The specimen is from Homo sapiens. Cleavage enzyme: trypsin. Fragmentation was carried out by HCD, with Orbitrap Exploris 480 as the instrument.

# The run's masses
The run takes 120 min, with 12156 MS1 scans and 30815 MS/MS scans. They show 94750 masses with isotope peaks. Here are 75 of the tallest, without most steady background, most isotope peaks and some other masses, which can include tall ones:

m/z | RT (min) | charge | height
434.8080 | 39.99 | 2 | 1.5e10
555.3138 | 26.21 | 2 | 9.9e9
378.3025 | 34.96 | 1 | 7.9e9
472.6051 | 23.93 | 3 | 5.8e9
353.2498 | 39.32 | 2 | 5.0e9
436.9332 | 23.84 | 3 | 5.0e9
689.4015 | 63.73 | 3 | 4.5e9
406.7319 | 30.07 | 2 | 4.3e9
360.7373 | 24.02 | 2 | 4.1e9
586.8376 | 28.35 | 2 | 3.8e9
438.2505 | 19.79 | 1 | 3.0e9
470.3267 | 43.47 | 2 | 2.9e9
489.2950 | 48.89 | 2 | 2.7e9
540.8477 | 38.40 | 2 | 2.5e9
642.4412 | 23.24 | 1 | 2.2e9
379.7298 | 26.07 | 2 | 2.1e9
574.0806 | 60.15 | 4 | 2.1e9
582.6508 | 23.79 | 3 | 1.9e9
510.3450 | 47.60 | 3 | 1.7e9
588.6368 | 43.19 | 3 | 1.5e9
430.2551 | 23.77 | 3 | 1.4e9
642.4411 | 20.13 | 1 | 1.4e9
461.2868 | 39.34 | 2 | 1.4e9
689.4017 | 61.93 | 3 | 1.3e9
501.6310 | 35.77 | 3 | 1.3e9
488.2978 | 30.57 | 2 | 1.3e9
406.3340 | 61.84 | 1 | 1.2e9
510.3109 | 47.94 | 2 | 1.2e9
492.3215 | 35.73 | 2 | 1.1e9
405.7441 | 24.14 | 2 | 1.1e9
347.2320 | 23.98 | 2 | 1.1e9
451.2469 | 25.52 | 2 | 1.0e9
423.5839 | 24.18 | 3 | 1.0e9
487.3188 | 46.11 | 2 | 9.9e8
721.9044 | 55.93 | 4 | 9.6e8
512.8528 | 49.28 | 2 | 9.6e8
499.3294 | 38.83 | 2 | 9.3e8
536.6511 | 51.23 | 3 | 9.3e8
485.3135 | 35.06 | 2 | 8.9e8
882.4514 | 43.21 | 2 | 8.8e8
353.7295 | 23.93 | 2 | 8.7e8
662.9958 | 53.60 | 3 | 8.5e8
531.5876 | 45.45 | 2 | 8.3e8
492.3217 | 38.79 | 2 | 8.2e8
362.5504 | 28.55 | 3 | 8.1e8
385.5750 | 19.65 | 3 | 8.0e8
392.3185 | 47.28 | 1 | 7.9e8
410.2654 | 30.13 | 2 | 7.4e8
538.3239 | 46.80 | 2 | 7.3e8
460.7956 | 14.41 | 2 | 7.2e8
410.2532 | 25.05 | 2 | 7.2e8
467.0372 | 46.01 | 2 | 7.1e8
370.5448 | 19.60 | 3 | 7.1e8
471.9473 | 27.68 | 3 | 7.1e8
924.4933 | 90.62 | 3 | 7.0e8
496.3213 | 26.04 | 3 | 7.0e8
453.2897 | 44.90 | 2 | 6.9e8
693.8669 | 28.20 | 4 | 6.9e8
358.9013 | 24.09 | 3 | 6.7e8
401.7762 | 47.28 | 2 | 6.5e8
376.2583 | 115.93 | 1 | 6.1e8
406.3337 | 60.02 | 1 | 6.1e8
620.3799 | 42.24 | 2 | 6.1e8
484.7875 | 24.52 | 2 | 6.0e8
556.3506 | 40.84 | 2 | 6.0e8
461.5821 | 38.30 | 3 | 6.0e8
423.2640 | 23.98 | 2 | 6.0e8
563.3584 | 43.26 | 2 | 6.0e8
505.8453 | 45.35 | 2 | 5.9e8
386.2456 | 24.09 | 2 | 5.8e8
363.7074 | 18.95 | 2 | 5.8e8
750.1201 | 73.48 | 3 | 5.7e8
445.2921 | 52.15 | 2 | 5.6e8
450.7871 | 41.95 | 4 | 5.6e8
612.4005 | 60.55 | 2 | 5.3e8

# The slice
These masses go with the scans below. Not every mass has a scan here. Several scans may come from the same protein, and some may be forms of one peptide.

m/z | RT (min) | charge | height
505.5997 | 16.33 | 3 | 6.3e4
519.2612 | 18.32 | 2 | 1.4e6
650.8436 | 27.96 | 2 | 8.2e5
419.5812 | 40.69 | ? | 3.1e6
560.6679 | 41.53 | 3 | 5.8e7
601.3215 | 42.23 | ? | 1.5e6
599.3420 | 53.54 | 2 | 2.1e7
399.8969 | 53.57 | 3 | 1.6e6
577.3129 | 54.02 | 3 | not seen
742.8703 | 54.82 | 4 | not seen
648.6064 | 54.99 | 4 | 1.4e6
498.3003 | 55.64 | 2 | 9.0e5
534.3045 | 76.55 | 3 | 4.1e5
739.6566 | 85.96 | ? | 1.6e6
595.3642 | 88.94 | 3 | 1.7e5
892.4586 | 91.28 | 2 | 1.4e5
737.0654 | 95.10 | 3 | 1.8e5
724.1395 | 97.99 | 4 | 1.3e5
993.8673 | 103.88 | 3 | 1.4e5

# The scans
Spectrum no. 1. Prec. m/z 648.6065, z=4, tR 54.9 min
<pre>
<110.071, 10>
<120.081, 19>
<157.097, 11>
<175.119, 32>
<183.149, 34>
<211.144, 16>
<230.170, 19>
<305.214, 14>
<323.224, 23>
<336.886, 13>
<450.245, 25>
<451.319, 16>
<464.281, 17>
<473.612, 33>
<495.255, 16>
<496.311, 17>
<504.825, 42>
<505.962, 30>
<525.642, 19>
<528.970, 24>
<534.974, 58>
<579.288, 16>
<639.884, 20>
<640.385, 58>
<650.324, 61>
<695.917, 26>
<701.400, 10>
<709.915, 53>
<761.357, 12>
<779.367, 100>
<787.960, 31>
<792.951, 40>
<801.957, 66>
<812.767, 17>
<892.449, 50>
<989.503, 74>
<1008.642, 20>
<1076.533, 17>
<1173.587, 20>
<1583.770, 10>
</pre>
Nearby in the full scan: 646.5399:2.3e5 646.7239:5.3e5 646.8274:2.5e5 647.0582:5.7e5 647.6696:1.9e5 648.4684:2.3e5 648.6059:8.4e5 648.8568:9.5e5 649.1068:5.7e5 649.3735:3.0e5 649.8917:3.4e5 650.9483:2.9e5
Peak identities: 175.119 = y1 +R, 450.245 = y3 +FQ, 579.288 = y4 +E, 650.324 = y5 +A, 779.367 = y6 +E, 892.449 = y7 +L, 989.503 = y8 +P, 495.255 = y8++, 1076.533 = y9 +S, 1173.587 = y10 +P, 1583.770 = y14, 1008.642 = b3 +[+304.2071]-K[+304.2071]RD, 504.825 = b3++, 336.886 = b3+++, 709.915 = b7++, 473.612 = b7+++, 505.962 = b8+++ +P, 801.957 = b9++ +S, 534.974 = b9+++, 761.357 = y6-H2O, 496.311 = b3-NH3++, 701.400 = b7-NH3++, 792.951 = b9-H2O++, 183.149 = internal-PL-CO, 211.144 = internal-PL, 120.081 = Imm-F, 305.214 = cleaved tag
Possible sequences:
1. [+304.2071]-K[+304.2071]RDPPSEPSPLEAEFQR [firm, 99%]
From: Receptor-type tyrosine-protein phosphatase C (PTPRC, P08575)

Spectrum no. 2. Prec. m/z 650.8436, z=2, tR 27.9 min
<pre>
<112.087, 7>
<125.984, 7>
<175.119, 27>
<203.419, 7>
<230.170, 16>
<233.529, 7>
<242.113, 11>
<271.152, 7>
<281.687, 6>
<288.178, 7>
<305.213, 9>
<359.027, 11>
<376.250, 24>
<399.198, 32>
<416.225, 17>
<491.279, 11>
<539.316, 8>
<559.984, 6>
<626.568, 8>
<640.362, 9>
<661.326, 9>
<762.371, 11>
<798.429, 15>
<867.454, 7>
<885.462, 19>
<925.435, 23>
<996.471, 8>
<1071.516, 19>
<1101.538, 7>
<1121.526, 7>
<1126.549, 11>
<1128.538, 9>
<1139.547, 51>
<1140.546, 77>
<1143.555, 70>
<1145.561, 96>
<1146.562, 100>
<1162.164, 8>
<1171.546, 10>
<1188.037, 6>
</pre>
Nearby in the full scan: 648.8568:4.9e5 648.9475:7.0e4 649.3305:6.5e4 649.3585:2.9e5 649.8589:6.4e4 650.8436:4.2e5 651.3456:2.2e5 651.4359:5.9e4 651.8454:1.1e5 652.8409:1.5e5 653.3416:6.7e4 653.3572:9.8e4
Peak identities: 175.119 = y1 +R, 416.225 = y4 +PGS, 661.326 = y7 +TGS, 762.371 = y8 +T, 925.435 = y9 +Y, 376.250 = b1 +[+304.2071]-A, 539.316 = b2 +Y, 640.362 = b3 +T, 798.429 = b5 +TG, 885.462 = b6 +S, 399.198 = y4-NH3, 867.454 = b6-H2O, 242.113 = internal-GSP, 112.087 = Imm-R-NH3, 305.213 = cleaved tag
Possible sequences:
1. [+304.2071]-AYTTGSPGSR [firm, 99%]
From: Rho family-interacting cell polarization regulator 1 (RIPOR1, Q6ZS17)

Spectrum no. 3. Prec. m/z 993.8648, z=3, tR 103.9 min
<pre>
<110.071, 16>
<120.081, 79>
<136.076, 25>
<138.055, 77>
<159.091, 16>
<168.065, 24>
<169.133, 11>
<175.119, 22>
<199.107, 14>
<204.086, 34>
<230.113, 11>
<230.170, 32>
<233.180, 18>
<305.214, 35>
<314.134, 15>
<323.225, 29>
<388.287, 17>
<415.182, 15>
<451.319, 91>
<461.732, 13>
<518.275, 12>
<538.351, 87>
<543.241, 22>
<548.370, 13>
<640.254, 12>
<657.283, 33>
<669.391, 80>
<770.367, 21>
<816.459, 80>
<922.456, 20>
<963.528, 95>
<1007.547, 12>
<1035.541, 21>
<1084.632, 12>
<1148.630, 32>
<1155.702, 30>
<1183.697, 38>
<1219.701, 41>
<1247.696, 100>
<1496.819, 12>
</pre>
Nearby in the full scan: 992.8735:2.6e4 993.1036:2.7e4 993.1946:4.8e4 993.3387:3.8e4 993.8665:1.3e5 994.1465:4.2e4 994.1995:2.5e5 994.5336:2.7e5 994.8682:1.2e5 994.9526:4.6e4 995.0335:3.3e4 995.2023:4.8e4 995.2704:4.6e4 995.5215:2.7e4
Peak identities: 451.319 = y1 +K[+304.2071], 538.351 = y2 +S, 669.391 = y3 +M, 816.459 = y4 +F, 963.528 = y5 +F, 922.456 = b7, 461.732 = b7++, 1035.541 = b8 +I, 518.275 = b8++, 1148.630 = b9 +I, 1247.696 = b10 +V, 1084.632 = b9-CH4SO, 1183.697 = b10-CH4SO, 1496.819 = b13-CH4SO, 1007.547 = a8, 1219.701 = a10, 199.107 = internal-PT, 230.113 = internal-TQ, 314.134 = internal-PTD, 415.182 = internal-PTDT, 543.241 = internal-PTDTQ, 657.283 = internal-PTDTQN, 120.081 = Imm-F, 305.214 = cleaved tag
Possible sequences:
1. FNRPFLM[+15.9949]IIVPTDTQNIFFMSK[+304.2071] [good, 85%]
2. FNRP[+15.9949]FLMIIVPTDTQNIFFMSK[+304.2071] [speculative, 5%]
Positional isomers that this scan does not fully resolve.
From: Alpha-1-antichymotrypsin (SERPINA3, P01011)

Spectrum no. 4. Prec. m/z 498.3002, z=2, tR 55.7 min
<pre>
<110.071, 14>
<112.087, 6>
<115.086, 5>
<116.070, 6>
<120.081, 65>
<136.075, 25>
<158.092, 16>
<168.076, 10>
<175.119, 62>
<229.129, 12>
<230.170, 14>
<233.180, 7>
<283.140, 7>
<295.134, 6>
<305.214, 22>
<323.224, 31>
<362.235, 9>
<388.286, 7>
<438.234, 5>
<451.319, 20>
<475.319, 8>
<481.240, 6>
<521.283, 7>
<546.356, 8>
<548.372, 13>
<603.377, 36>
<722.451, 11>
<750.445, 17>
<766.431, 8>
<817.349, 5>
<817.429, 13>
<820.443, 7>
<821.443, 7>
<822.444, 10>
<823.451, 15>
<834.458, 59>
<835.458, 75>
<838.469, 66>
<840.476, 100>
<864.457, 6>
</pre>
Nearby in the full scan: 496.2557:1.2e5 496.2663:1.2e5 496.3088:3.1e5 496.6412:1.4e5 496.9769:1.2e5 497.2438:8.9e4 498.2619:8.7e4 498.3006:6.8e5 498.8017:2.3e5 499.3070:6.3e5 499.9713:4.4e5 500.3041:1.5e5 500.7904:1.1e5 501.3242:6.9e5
Peak identities: 175.119 = y1 +R, 521.283 = y5, 362.235 = b1 +[+304.2071]-G, 475.319 = b2 +L, 546.356 = b3 +A, 603.377 = b4 +G, 750.445 = b5 +F, 158.092 = y1-NH3, 229.129 = y2-NH3, 722.451 = a5, 112.087 = Imm-R-NH3, 120.081 = Imm-F, 305.214 = cleaved tag
Possible sequences:
1. [+304.2071]-GLAGFAR [firm, 99%]
From: Rho family-interacting cell polarization regulator 1 (RIPOR1, Q6ZS17) (or a close relative)

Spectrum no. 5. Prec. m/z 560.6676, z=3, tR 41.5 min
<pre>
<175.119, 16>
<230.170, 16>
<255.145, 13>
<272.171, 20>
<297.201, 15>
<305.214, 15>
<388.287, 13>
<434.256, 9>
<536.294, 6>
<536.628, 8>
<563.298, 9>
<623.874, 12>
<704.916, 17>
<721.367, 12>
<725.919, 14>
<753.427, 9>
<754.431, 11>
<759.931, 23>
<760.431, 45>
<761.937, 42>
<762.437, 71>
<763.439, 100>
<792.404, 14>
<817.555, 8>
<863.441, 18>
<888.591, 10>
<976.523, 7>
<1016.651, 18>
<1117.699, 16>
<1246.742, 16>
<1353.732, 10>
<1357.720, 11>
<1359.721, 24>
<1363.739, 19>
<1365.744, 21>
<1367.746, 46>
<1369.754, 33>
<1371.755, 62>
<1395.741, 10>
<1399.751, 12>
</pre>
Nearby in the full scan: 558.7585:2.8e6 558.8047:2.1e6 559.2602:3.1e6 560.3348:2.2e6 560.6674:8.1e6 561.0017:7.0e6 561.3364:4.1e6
Peak identities: 175.119 = y1 +R, 272.171 = y2 +P, 817.555 = y4 +LK[+304.2071], 888.591 = y5 +A, 1016.651 = y7 +GA, 1117.699 = y8 +T, 1246.742 = y9 +E, 623.874 = y9++, 434.256 = b1 +[+304.2071]-E, 563.298 = b2 +E, 721.367 = b4 +TG, 792.404 = b5 +A, 863.441 = b6 +A, 976.523 = b7 +L, 704.916 = b8++ +K[+304.2071], 255.145 = y2-NH3, 305.214 = cleaved tag
Possible sequences:
1. [+304.2071]-EETGAALK[+304.2071]PR [firm, 99%]
From: Collagen alpha-1(XVIII) chain (COL18A1, P39060)

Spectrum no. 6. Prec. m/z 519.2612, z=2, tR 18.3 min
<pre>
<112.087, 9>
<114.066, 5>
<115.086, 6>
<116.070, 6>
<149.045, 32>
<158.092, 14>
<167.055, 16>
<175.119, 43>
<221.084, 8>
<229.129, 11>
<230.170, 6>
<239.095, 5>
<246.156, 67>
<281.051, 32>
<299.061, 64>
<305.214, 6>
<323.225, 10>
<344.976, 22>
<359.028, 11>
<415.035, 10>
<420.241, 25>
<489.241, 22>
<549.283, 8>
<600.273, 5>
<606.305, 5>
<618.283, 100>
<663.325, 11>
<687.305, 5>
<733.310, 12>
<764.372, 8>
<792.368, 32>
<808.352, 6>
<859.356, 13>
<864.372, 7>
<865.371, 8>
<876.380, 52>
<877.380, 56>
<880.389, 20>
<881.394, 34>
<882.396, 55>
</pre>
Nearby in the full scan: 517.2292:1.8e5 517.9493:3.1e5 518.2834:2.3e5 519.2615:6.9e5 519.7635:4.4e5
Peak identities: 175.119 = y1 +R, 246.156 = y2 +A, 489.241 = y5 +GGE, 618.283 = y6 +E, 420.241 = b1 +[+304.2071]-N[+0.9840], 549.283 = b2 +E, 606.305 = b3 +G, 663.325 = b4 +G, 792.368 = b5 +E, 158.092 = y1-NH3, 229.129 = y2-NH3, 600.273 = y6-H2O, 764.372 = a5, 112.087 = Imm-R-NH3, 305.214 = cleaved tag
Possible sequences:
1. [+304.2071]-N[+0.9840]EGGEAR [firm, 99%]
From: Matrix-remodeling-associated protein 5 (MXRA5, Q9NR99)

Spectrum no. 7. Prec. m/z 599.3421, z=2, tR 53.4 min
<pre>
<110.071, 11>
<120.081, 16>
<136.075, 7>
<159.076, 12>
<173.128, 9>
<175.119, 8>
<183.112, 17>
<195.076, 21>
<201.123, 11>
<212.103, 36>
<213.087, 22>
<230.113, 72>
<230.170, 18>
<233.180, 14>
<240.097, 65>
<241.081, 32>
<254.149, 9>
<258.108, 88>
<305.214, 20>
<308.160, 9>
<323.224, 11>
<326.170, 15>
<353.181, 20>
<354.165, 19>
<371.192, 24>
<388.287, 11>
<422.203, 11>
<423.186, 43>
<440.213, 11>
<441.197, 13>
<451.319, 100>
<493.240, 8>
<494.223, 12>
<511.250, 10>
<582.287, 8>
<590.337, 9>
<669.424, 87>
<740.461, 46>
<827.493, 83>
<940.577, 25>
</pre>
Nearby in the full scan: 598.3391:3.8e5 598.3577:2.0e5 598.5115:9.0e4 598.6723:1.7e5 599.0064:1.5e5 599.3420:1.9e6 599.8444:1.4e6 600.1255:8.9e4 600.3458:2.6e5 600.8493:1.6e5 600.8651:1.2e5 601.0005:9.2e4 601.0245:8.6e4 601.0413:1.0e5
Peak identities: 451.319 = y1 +K[+304.2071], 669.424 = y3 +AF, 740.461 = y4 +A, 827.493 = y5 +S, 940.577 = y6 +I, 258.108 = b2 +QE, 371.192 = b3 +I, 240.097 = b2-H2O, 241.081 = b2-NH3, 353.181 = b3-H2O, 354.165 = b3-NH3, 440.213 = b4-H2O, 441.197 = b4-NH3, 511.250 = b5-H2O, 582.287 = b6-H2O, 230.113 = a2, 590.337 = precursor-H2O++, 159.076 = internal-SA, 173.128 = internal-IS-CO, 183.112 = internal-IS-H2O, 201.123 = internal-IS, 120.081 = Imm-F, 305.214 = cleaved tag
Possible sequences:
1. QEISAAFK[+304.2071] [firm, 99%]
From: Annexin A5 (ANXA5, P08758)

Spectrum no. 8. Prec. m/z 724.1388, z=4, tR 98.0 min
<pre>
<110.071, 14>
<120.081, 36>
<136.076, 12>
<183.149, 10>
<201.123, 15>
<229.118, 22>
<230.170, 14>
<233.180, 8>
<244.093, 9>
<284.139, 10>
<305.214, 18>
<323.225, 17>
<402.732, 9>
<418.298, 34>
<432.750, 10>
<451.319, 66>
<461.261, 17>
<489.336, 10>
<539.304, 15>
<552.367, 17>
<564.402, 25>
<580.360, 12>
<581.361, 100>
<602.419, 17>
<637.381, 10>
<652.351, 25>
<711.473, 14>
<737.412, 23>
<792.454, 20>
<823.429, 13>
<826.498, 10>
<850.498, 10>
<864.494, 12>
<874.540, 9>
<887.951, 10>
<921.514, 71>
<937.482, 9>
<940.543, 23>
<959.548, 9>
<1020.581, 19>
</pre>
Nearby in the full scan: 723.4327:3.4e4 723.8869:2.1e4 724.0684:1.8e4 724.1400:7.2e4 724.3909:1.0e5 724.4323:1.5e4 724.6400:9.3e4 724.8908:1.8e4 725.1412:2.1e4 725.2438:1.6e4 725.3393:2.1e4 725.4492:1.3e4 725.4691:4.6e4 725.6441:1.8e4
Peak identities: 451.319 = y1 +K[+304.2071], 564.402 = y2 +L, 711.473 = y3 +F, 826.498 = y4 +D, 940.543 = y5 +N, 539.304 = y6++ +H, 652.351 = y8++ +PE, 823.429 = y11++ +VEN, 887.951 = y12++ +E, 937.482 = y13++ +V, 418.298 = b1 +[+304.2071]-L, 581.361 = b2 +Y, 864.494 = b4 +PW, 921.514 = b5 +G, 1020.581 = b6 +V, 201.123 = internal-VE-CO, 229.118 = internal-VE, 244.093 = internal-EN, 284.139 = internal-PW, 110.071 = Imm-H, 120.081 = Imm-F, 136.076 = Imm-Y, 305.214 = cleaved tag
Possible sequences:
1. [+304.2071]-LYPWGVVEVENPEHNDFLK[+304.2071] [firm, 99%]
From: Septin-2 (SEPTIN2, Q15019)

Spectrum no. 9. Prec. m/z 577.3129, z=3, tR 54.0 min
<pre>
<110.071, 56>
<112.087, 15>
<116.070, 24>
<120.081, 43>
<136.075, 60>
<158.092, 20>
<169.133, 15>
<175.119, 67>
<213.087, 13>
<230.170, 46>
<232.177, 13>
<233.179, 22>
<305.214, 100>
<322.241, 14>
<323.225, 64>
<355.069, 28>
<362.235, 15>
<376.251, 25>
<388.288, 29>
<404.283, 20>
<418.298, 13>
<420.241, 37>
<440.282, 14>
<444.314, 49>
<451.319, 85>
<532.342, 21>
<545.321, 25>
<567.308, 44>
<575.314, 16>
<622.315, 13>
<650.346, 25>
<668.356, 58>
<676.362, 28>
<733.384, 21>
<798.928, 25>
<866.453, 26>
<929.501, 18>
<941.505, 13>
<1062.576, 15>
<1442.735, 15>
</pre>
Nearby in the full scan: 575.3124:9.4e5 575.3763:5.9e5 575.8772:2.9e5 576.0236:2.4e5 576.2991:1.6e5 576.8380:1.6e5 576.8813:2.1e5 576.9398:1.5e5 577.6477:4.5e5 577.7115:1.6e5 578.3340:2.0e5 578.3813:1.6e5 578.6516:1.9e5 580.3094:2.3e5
Peak identities: -
Possible sequences: no confident match

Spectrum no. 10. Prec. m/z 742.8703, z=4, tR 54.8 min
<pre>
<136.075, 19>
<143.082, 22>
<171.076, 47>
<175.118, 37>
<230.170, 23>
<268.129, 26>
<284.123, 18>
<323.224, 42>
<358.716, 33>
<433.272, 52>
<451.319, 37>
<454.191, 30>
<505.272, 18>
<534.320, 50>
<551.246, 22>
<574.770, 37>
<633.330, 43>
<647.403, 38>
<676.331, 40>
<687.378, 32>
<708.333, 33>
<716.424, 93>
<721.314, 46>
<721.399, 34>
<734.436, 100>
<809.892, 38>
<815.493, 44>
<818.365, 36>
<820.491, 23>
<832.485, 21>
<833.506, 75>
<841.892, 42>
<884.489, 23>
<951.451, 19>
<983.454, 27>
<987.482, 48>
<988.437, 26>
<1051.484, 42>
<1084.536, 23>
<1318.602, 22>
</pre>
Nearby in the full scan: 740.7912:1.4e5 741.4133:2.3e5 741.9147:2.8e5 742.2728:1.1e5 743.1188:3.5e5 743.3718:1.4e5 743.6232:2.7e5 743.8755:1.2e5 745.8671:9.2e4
Peak identities: 175.118 = y1 +R, 505.272 = y5, 633.330 = y7 +GA, 1051.484 = y11, 574.770 = y12++ +P, 1318.602 = y14 +P[+15.9949]G, 708.333 = y15++ +P, 841.892 = y18++ +PP[+15.9949]G, 983.454 = y21++ +P[+15.9949]P[+15.9949]G, 433.272 = b1 +[+304.2071]-Q, 534.320 = b2 +T, 647.403 = b3 +I, 734.436 = b4 +S, 833.506 = b5 +V, 987.482 = y11-CH4SO, 1084.536 = y12-CH4SO, 676.331 = y15-CH4SO++, 809.892 = y18-CH4SO++, 951.451 = y21-CH4SO++, 716.424 = b4-H2O, 815.493 = b5-H2O, 143.082 = internal-P[+15.9949]G-CO, 171.076 = internal-P[+15.9949]G, 268.129 = internal-P[+15.9949]GP, 284.123 = internal-P[+15.9949]GP[+15.9949], 454.191 = internal-P[+15.9949]GP[+15.9949]P[+15.9949]G, 551.246 = internal-P[+15.9949]GP[+15.9949]P[+15.9949]GP
Possible sequences:
1. [+304.2071]-QTISVP[+15.9949]GP[+15.9949]P[+15.9949]GPP[+15.9949]GPP[+15.9949]GPP[+15.9949]GTM[+15.9949]GASSGVR [tentative, 45%]
2. [+304.2071]-QTISVP[+15.9949]GPP[+15.9949]GP[+15.9949]P[+15.9949]GPP[+15.9949]GPP[+15.9949]GTM[+15.9949]GASSGVR [speculative, 15%]
3. anything else [tentative, 40%]
Positional isomers that this scan does not fully resolve.
From: Collagen alpha-1(XVIII) chain (COL18A1, P39060), if the peptide is right

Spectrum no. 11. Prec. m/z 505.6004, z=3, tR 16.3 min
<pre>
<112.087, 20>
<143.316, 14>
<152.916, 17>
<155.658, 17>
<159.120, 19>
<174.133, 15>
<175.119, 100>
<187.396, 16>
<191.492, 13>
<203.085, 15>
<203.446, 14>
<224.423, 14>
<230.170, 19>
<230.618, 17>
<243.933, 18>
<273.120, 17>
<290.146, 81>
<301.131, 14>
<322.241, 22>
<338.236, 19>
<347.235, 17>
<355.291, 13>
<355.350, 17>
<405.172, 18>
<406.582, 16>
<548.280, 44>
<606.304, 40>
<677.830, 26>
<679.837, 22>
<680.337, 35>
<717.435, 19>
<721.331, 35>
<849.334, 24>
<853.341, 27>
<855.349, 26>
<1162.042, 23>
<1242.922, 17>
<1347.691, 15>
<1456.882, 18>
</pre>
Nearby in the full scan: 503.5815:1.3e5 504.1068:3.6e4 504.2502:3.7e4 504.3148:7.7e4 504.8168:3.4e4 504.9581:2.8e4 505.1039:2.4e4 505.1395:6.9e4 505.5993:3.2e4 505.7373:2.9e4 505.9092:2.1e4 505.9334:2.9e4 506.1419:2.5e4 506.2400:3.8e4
Peak identities: -
Possible sequences: none found

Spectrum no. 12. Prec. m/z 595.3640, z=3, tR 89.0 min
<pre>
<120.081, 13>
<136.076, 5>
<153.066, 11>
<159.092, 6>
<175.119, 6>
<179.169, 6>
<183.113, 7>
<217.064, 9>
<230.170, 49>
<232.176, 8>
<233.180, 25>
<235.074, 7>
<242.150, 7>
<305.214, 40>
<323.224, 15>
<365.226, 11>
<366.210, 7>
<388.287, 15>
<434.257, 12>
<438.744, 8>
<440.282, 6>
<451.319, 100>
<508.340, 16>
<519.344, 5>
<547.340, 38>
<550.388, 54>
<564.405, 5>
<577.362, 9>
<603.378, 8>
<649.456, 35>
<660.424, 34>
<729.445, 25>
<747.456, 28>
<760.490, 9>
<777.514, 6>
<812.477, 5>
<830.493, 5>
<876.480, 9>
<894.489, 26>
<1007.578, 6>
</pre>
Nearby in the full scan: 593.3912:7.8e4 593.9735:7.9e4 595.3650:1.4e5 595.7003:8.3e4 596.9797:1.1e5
Peak identities: 451.319 = y1 +K[+304.2071], 550.388 = y2 +V, 649.456 = y3 +V, 777.514 = y4 +Q, 434.257 = b1 +[+304.2071]-E, 547.340 = b2 +L, 660.424 = b3 +I, 747.456 = b4 +S, 894.489 = b5 +M[+15.9949], 1007.578 = b6 +I, 760.490 = y4-NH3, 729.445 = b4-H2O, 830.493 = b5-CH4SO, 876.480 = b5-H2O, 519.344 = a2, 217.064 = internal-SM[+15.9949]-H2O, 235.074 = internal-SM[+15.9949], 242.150 = internal-IQ, 305.214 = cleaved tag
Possible sequences:
1. [+304.2071]-ELISM[+15.9949]IQVVK[+304.2071] [firm, 99%]
From: Receptor-type tyrosine-protein phosphatase C (PTPRC, P08575)

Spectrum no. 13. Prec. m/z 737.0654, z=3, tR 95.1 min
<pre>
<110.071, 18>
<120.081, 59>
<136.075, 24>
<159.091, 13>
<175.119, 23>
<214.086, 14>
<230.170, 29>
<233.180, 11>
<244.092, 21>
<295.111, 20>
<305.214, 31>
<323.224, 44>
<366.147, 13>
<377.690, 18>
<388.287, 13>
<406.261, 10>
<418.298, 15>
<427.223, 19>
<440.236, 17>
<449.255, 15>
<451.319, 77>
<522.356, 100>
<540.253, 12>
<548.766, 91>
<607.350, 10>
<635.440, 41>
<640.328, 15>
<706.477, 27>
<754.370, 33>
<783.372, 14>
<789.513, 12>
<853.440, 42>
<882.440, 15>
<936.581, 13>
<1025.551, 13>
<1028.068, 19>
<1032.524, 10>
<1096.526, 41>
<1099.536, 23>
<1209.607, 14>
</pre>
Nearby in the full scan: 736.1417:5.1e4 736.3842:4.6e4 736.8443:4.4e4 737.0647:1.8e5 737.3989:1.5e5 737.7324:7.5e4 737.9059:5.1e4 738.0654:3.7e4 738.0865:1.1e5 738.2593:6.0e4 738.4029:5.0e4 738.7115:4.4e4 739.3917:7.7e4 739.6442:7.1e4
Peak identities: 451.319 = y1 +K[+304.2071], 522.356 = y2 +A, 635.440 = y3 +I, 706.477 = y4 +A, 406.261 = b1 +[+304.2071]-T, 640.328 = b3 +SM[+15.9949], 754.370 = b4 +N, 853.440 = b5 +V, 1096.526 = b7 +NE, 1209.607 = b8 +I, 789.513 = y5-CH4SO, 936.581 = y6-CH4SO, 1032.524 = b7-CH4SO, 244.092 = internal-NE, 295.111 = internal-FM[+15.9949], 366.147 = internal-FM[+15.9949]A, 120.081 = Imm-F, 305.214 = cleaved tag
Possible sequences:
1. [+304.2071]-TSM[+15.9949]NVNEIFM[+15.9949]AIAK[+304.2071] [firm, 99%]
From: Ras-related protein Rab-5A (RAB5A, P20339)

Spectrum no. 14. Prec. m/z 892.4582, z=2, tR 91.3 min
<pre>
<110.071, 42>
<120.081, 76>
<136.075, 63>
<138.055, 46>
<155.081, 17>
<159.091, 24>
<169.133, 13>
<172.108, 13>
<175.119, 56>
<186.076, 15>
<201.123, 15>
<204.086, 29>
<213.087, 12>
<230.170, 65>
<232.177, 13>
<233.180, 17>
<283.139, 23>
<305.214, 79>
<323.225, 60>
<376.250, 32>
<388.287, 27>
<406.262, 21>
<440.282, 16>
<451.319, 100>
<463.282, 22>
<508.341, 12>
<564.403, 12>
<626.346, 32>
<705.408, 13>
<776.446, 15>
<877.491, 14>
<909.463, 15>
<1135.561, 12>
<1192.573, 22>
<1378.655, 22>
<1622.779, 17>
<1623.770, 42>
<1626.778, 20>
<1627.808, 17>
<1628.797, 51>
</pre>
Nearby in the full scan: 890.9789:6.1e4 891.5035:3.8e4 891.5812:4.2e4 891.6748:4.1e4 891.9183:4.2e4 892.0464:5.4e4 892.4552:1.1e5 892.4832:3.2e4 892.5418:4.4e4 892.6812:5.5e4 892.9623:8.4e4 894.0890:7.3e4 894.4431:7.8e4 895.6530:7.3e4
Peak identities: 175.119 = y1 +R, 909.463 = y7, 1135.561 = y9 +PE, 1192.573 = y10 +G, 1378.655 = y11 +W, 406.262 = b1 +[+304.2071]-T, 120.081 = Imm-F, 159.091 = Imm-W, 305.214 = cleaved tag
Possible sequences:
1. [+304.2071]-TWGPEQVC[+57.0215]SFLR [good, 90%]
From: Deoxynucleoside triphosphate triphosphohydrolase SAMHD1 (SAMHD1, Q9Y3Z3)

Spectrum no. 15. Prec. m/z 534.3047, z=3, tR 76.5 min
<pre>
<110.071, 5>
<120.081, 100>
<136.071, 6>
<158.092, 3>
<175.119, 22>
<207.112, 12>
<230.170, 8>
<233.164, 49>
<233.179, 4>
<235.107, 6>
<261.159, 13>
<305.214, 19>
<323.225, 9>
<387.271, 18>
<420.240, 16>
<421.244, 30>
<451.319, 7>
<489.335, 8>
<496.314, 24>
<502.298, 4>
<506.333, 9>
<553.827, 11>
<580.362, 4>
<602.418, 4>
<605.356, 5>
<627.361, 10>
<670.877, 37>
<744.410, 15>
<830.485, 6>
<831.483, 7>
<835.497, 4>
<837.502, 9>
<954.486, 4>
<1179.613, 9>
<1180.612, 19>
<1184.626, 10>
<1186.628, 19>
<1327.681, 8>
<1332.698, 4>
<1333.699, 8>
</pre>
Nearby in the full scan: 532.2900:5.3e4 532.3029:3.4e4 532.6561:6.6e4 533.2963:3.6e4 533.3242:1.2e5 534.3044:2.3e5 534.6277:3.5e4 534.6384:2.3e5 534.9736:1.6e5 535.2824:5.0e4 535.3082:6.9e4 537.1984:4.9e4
Peak identities: 175.119 = y1 +R, 387.271 = y3 +VL, 502.298 = y4 +D, 496.314 = y6++ +GK[+304.2071], 553.827 = y7++ +D, 627.361 = y8++ +F, 670.877 = y9++ +S, 744.410 = y10++ +F, 261.159 = b2 +IF, 158.092 = y1-NH3, 233.164 = a2, 207.112 = internal-FS-CO, 235.107 = internal-FS, 605.356 = internal-DGK[+304.2071], 120.081 = Imm-F, 305.214 = cleaved tag
Possible sequences:
1. IFSFDGK[+304.2071]DVLR [firm, 99%]
From: Collagen alpha-1(XVIII) chain (COL18A1, P39060)

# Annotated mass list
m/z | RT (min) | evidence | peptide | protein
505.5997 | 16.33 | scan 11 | unknown | -
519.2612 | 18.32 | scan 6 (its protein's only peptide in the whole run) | [+304.2071]-N[+0.9840]EGGEAR | MXRA5 (rests on one peptide)
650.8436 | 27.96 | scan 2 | [+304.2071]-AYTTGSPGSR | RIPOR1
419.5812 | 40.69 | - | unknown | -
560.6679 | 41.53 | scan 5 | [+304.2071]-EETGAALK[+304.2071]PR | COL18A1
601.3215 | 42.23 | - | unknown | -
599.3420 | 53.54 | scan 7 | QEISAAFK[+304.2071] | ANXA5
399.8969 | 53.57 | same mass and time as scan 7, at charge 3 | QEISAAFK[+304.2071] | ANXA5
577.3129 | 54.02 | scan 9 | unknown | -
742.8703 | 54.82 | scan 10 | [+304.2071]-QTISVP[+15.9949]GP[+15.9949]P[+15.9949]GPP[+15.9949]GPP[+15.9949]GPP[+15.9949]GTM[+15.9949]GASSGVR (only a guess) | COL18A1, if the peptide is right
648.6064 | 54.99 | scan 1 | [+304.2071]-K[+304.2071]RDPPSEPSPLEAEFQR | PTPRC
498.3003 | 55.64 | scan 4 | [+304.2071]-GLAGFAR | RIPOR1 (or a close relative)
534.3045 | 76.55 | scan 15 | IFSFDGK[+304.2071]DVLR | COL18A1
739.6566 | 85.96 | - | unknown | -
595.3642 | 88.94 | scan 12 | [+304.2071]-ELISM[+15.9949]IQVVK[+304.2071] | PTPRC
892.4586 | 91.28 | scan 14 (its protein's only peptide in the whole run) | [+304.2071]-TWGPEQVC[+57.0215]SFLR | SAMHD1 (rests on one peptide)
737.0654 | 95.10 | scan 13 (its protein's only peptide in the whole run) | [+304.2071]-TSM[+15.9949]NVNEIFM[+15.9949]AIAK[+304.2071] | RAB5A (rests on one peptide)
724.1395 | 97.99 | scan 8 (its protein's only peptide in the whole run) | [+304.2071]-LYPWGVVEVENPEHNDFLK[+304.2071] | SEPTIN2 (rests on one peptide)
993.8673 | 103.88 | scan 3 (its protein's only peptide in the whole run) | FNRPFLM[+15.9949]IIVPTDTQNIFFMSK[+304.2071] (site uncertain) | SERPINA3 (rests on one peptide)

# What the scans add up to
- Scans 1 and 12: 2 peptides of Receptor-type tyrosine-protein phosphatase C (PTPRC, P08575). These scans cover residues 934-950 and 1136-1145 of its 1306 residues.
- Scans 2 and 4: 2 peptides of Rho family-interacting cell polarization regulator 1 (RIPOR1, Q6ZS17). These scans cover residues 166-175 and 215-221 of its 1223 residues. 1 of the peptides could also come from a close relative.
- Scans 5 and 15: 2 peptides of Collagen alpha-1(XVIII) chain (COL18A1, P39060). These scans cover residues 679-688 and 1671-1681 of its 1754 residues. Scan 10 may belong here too.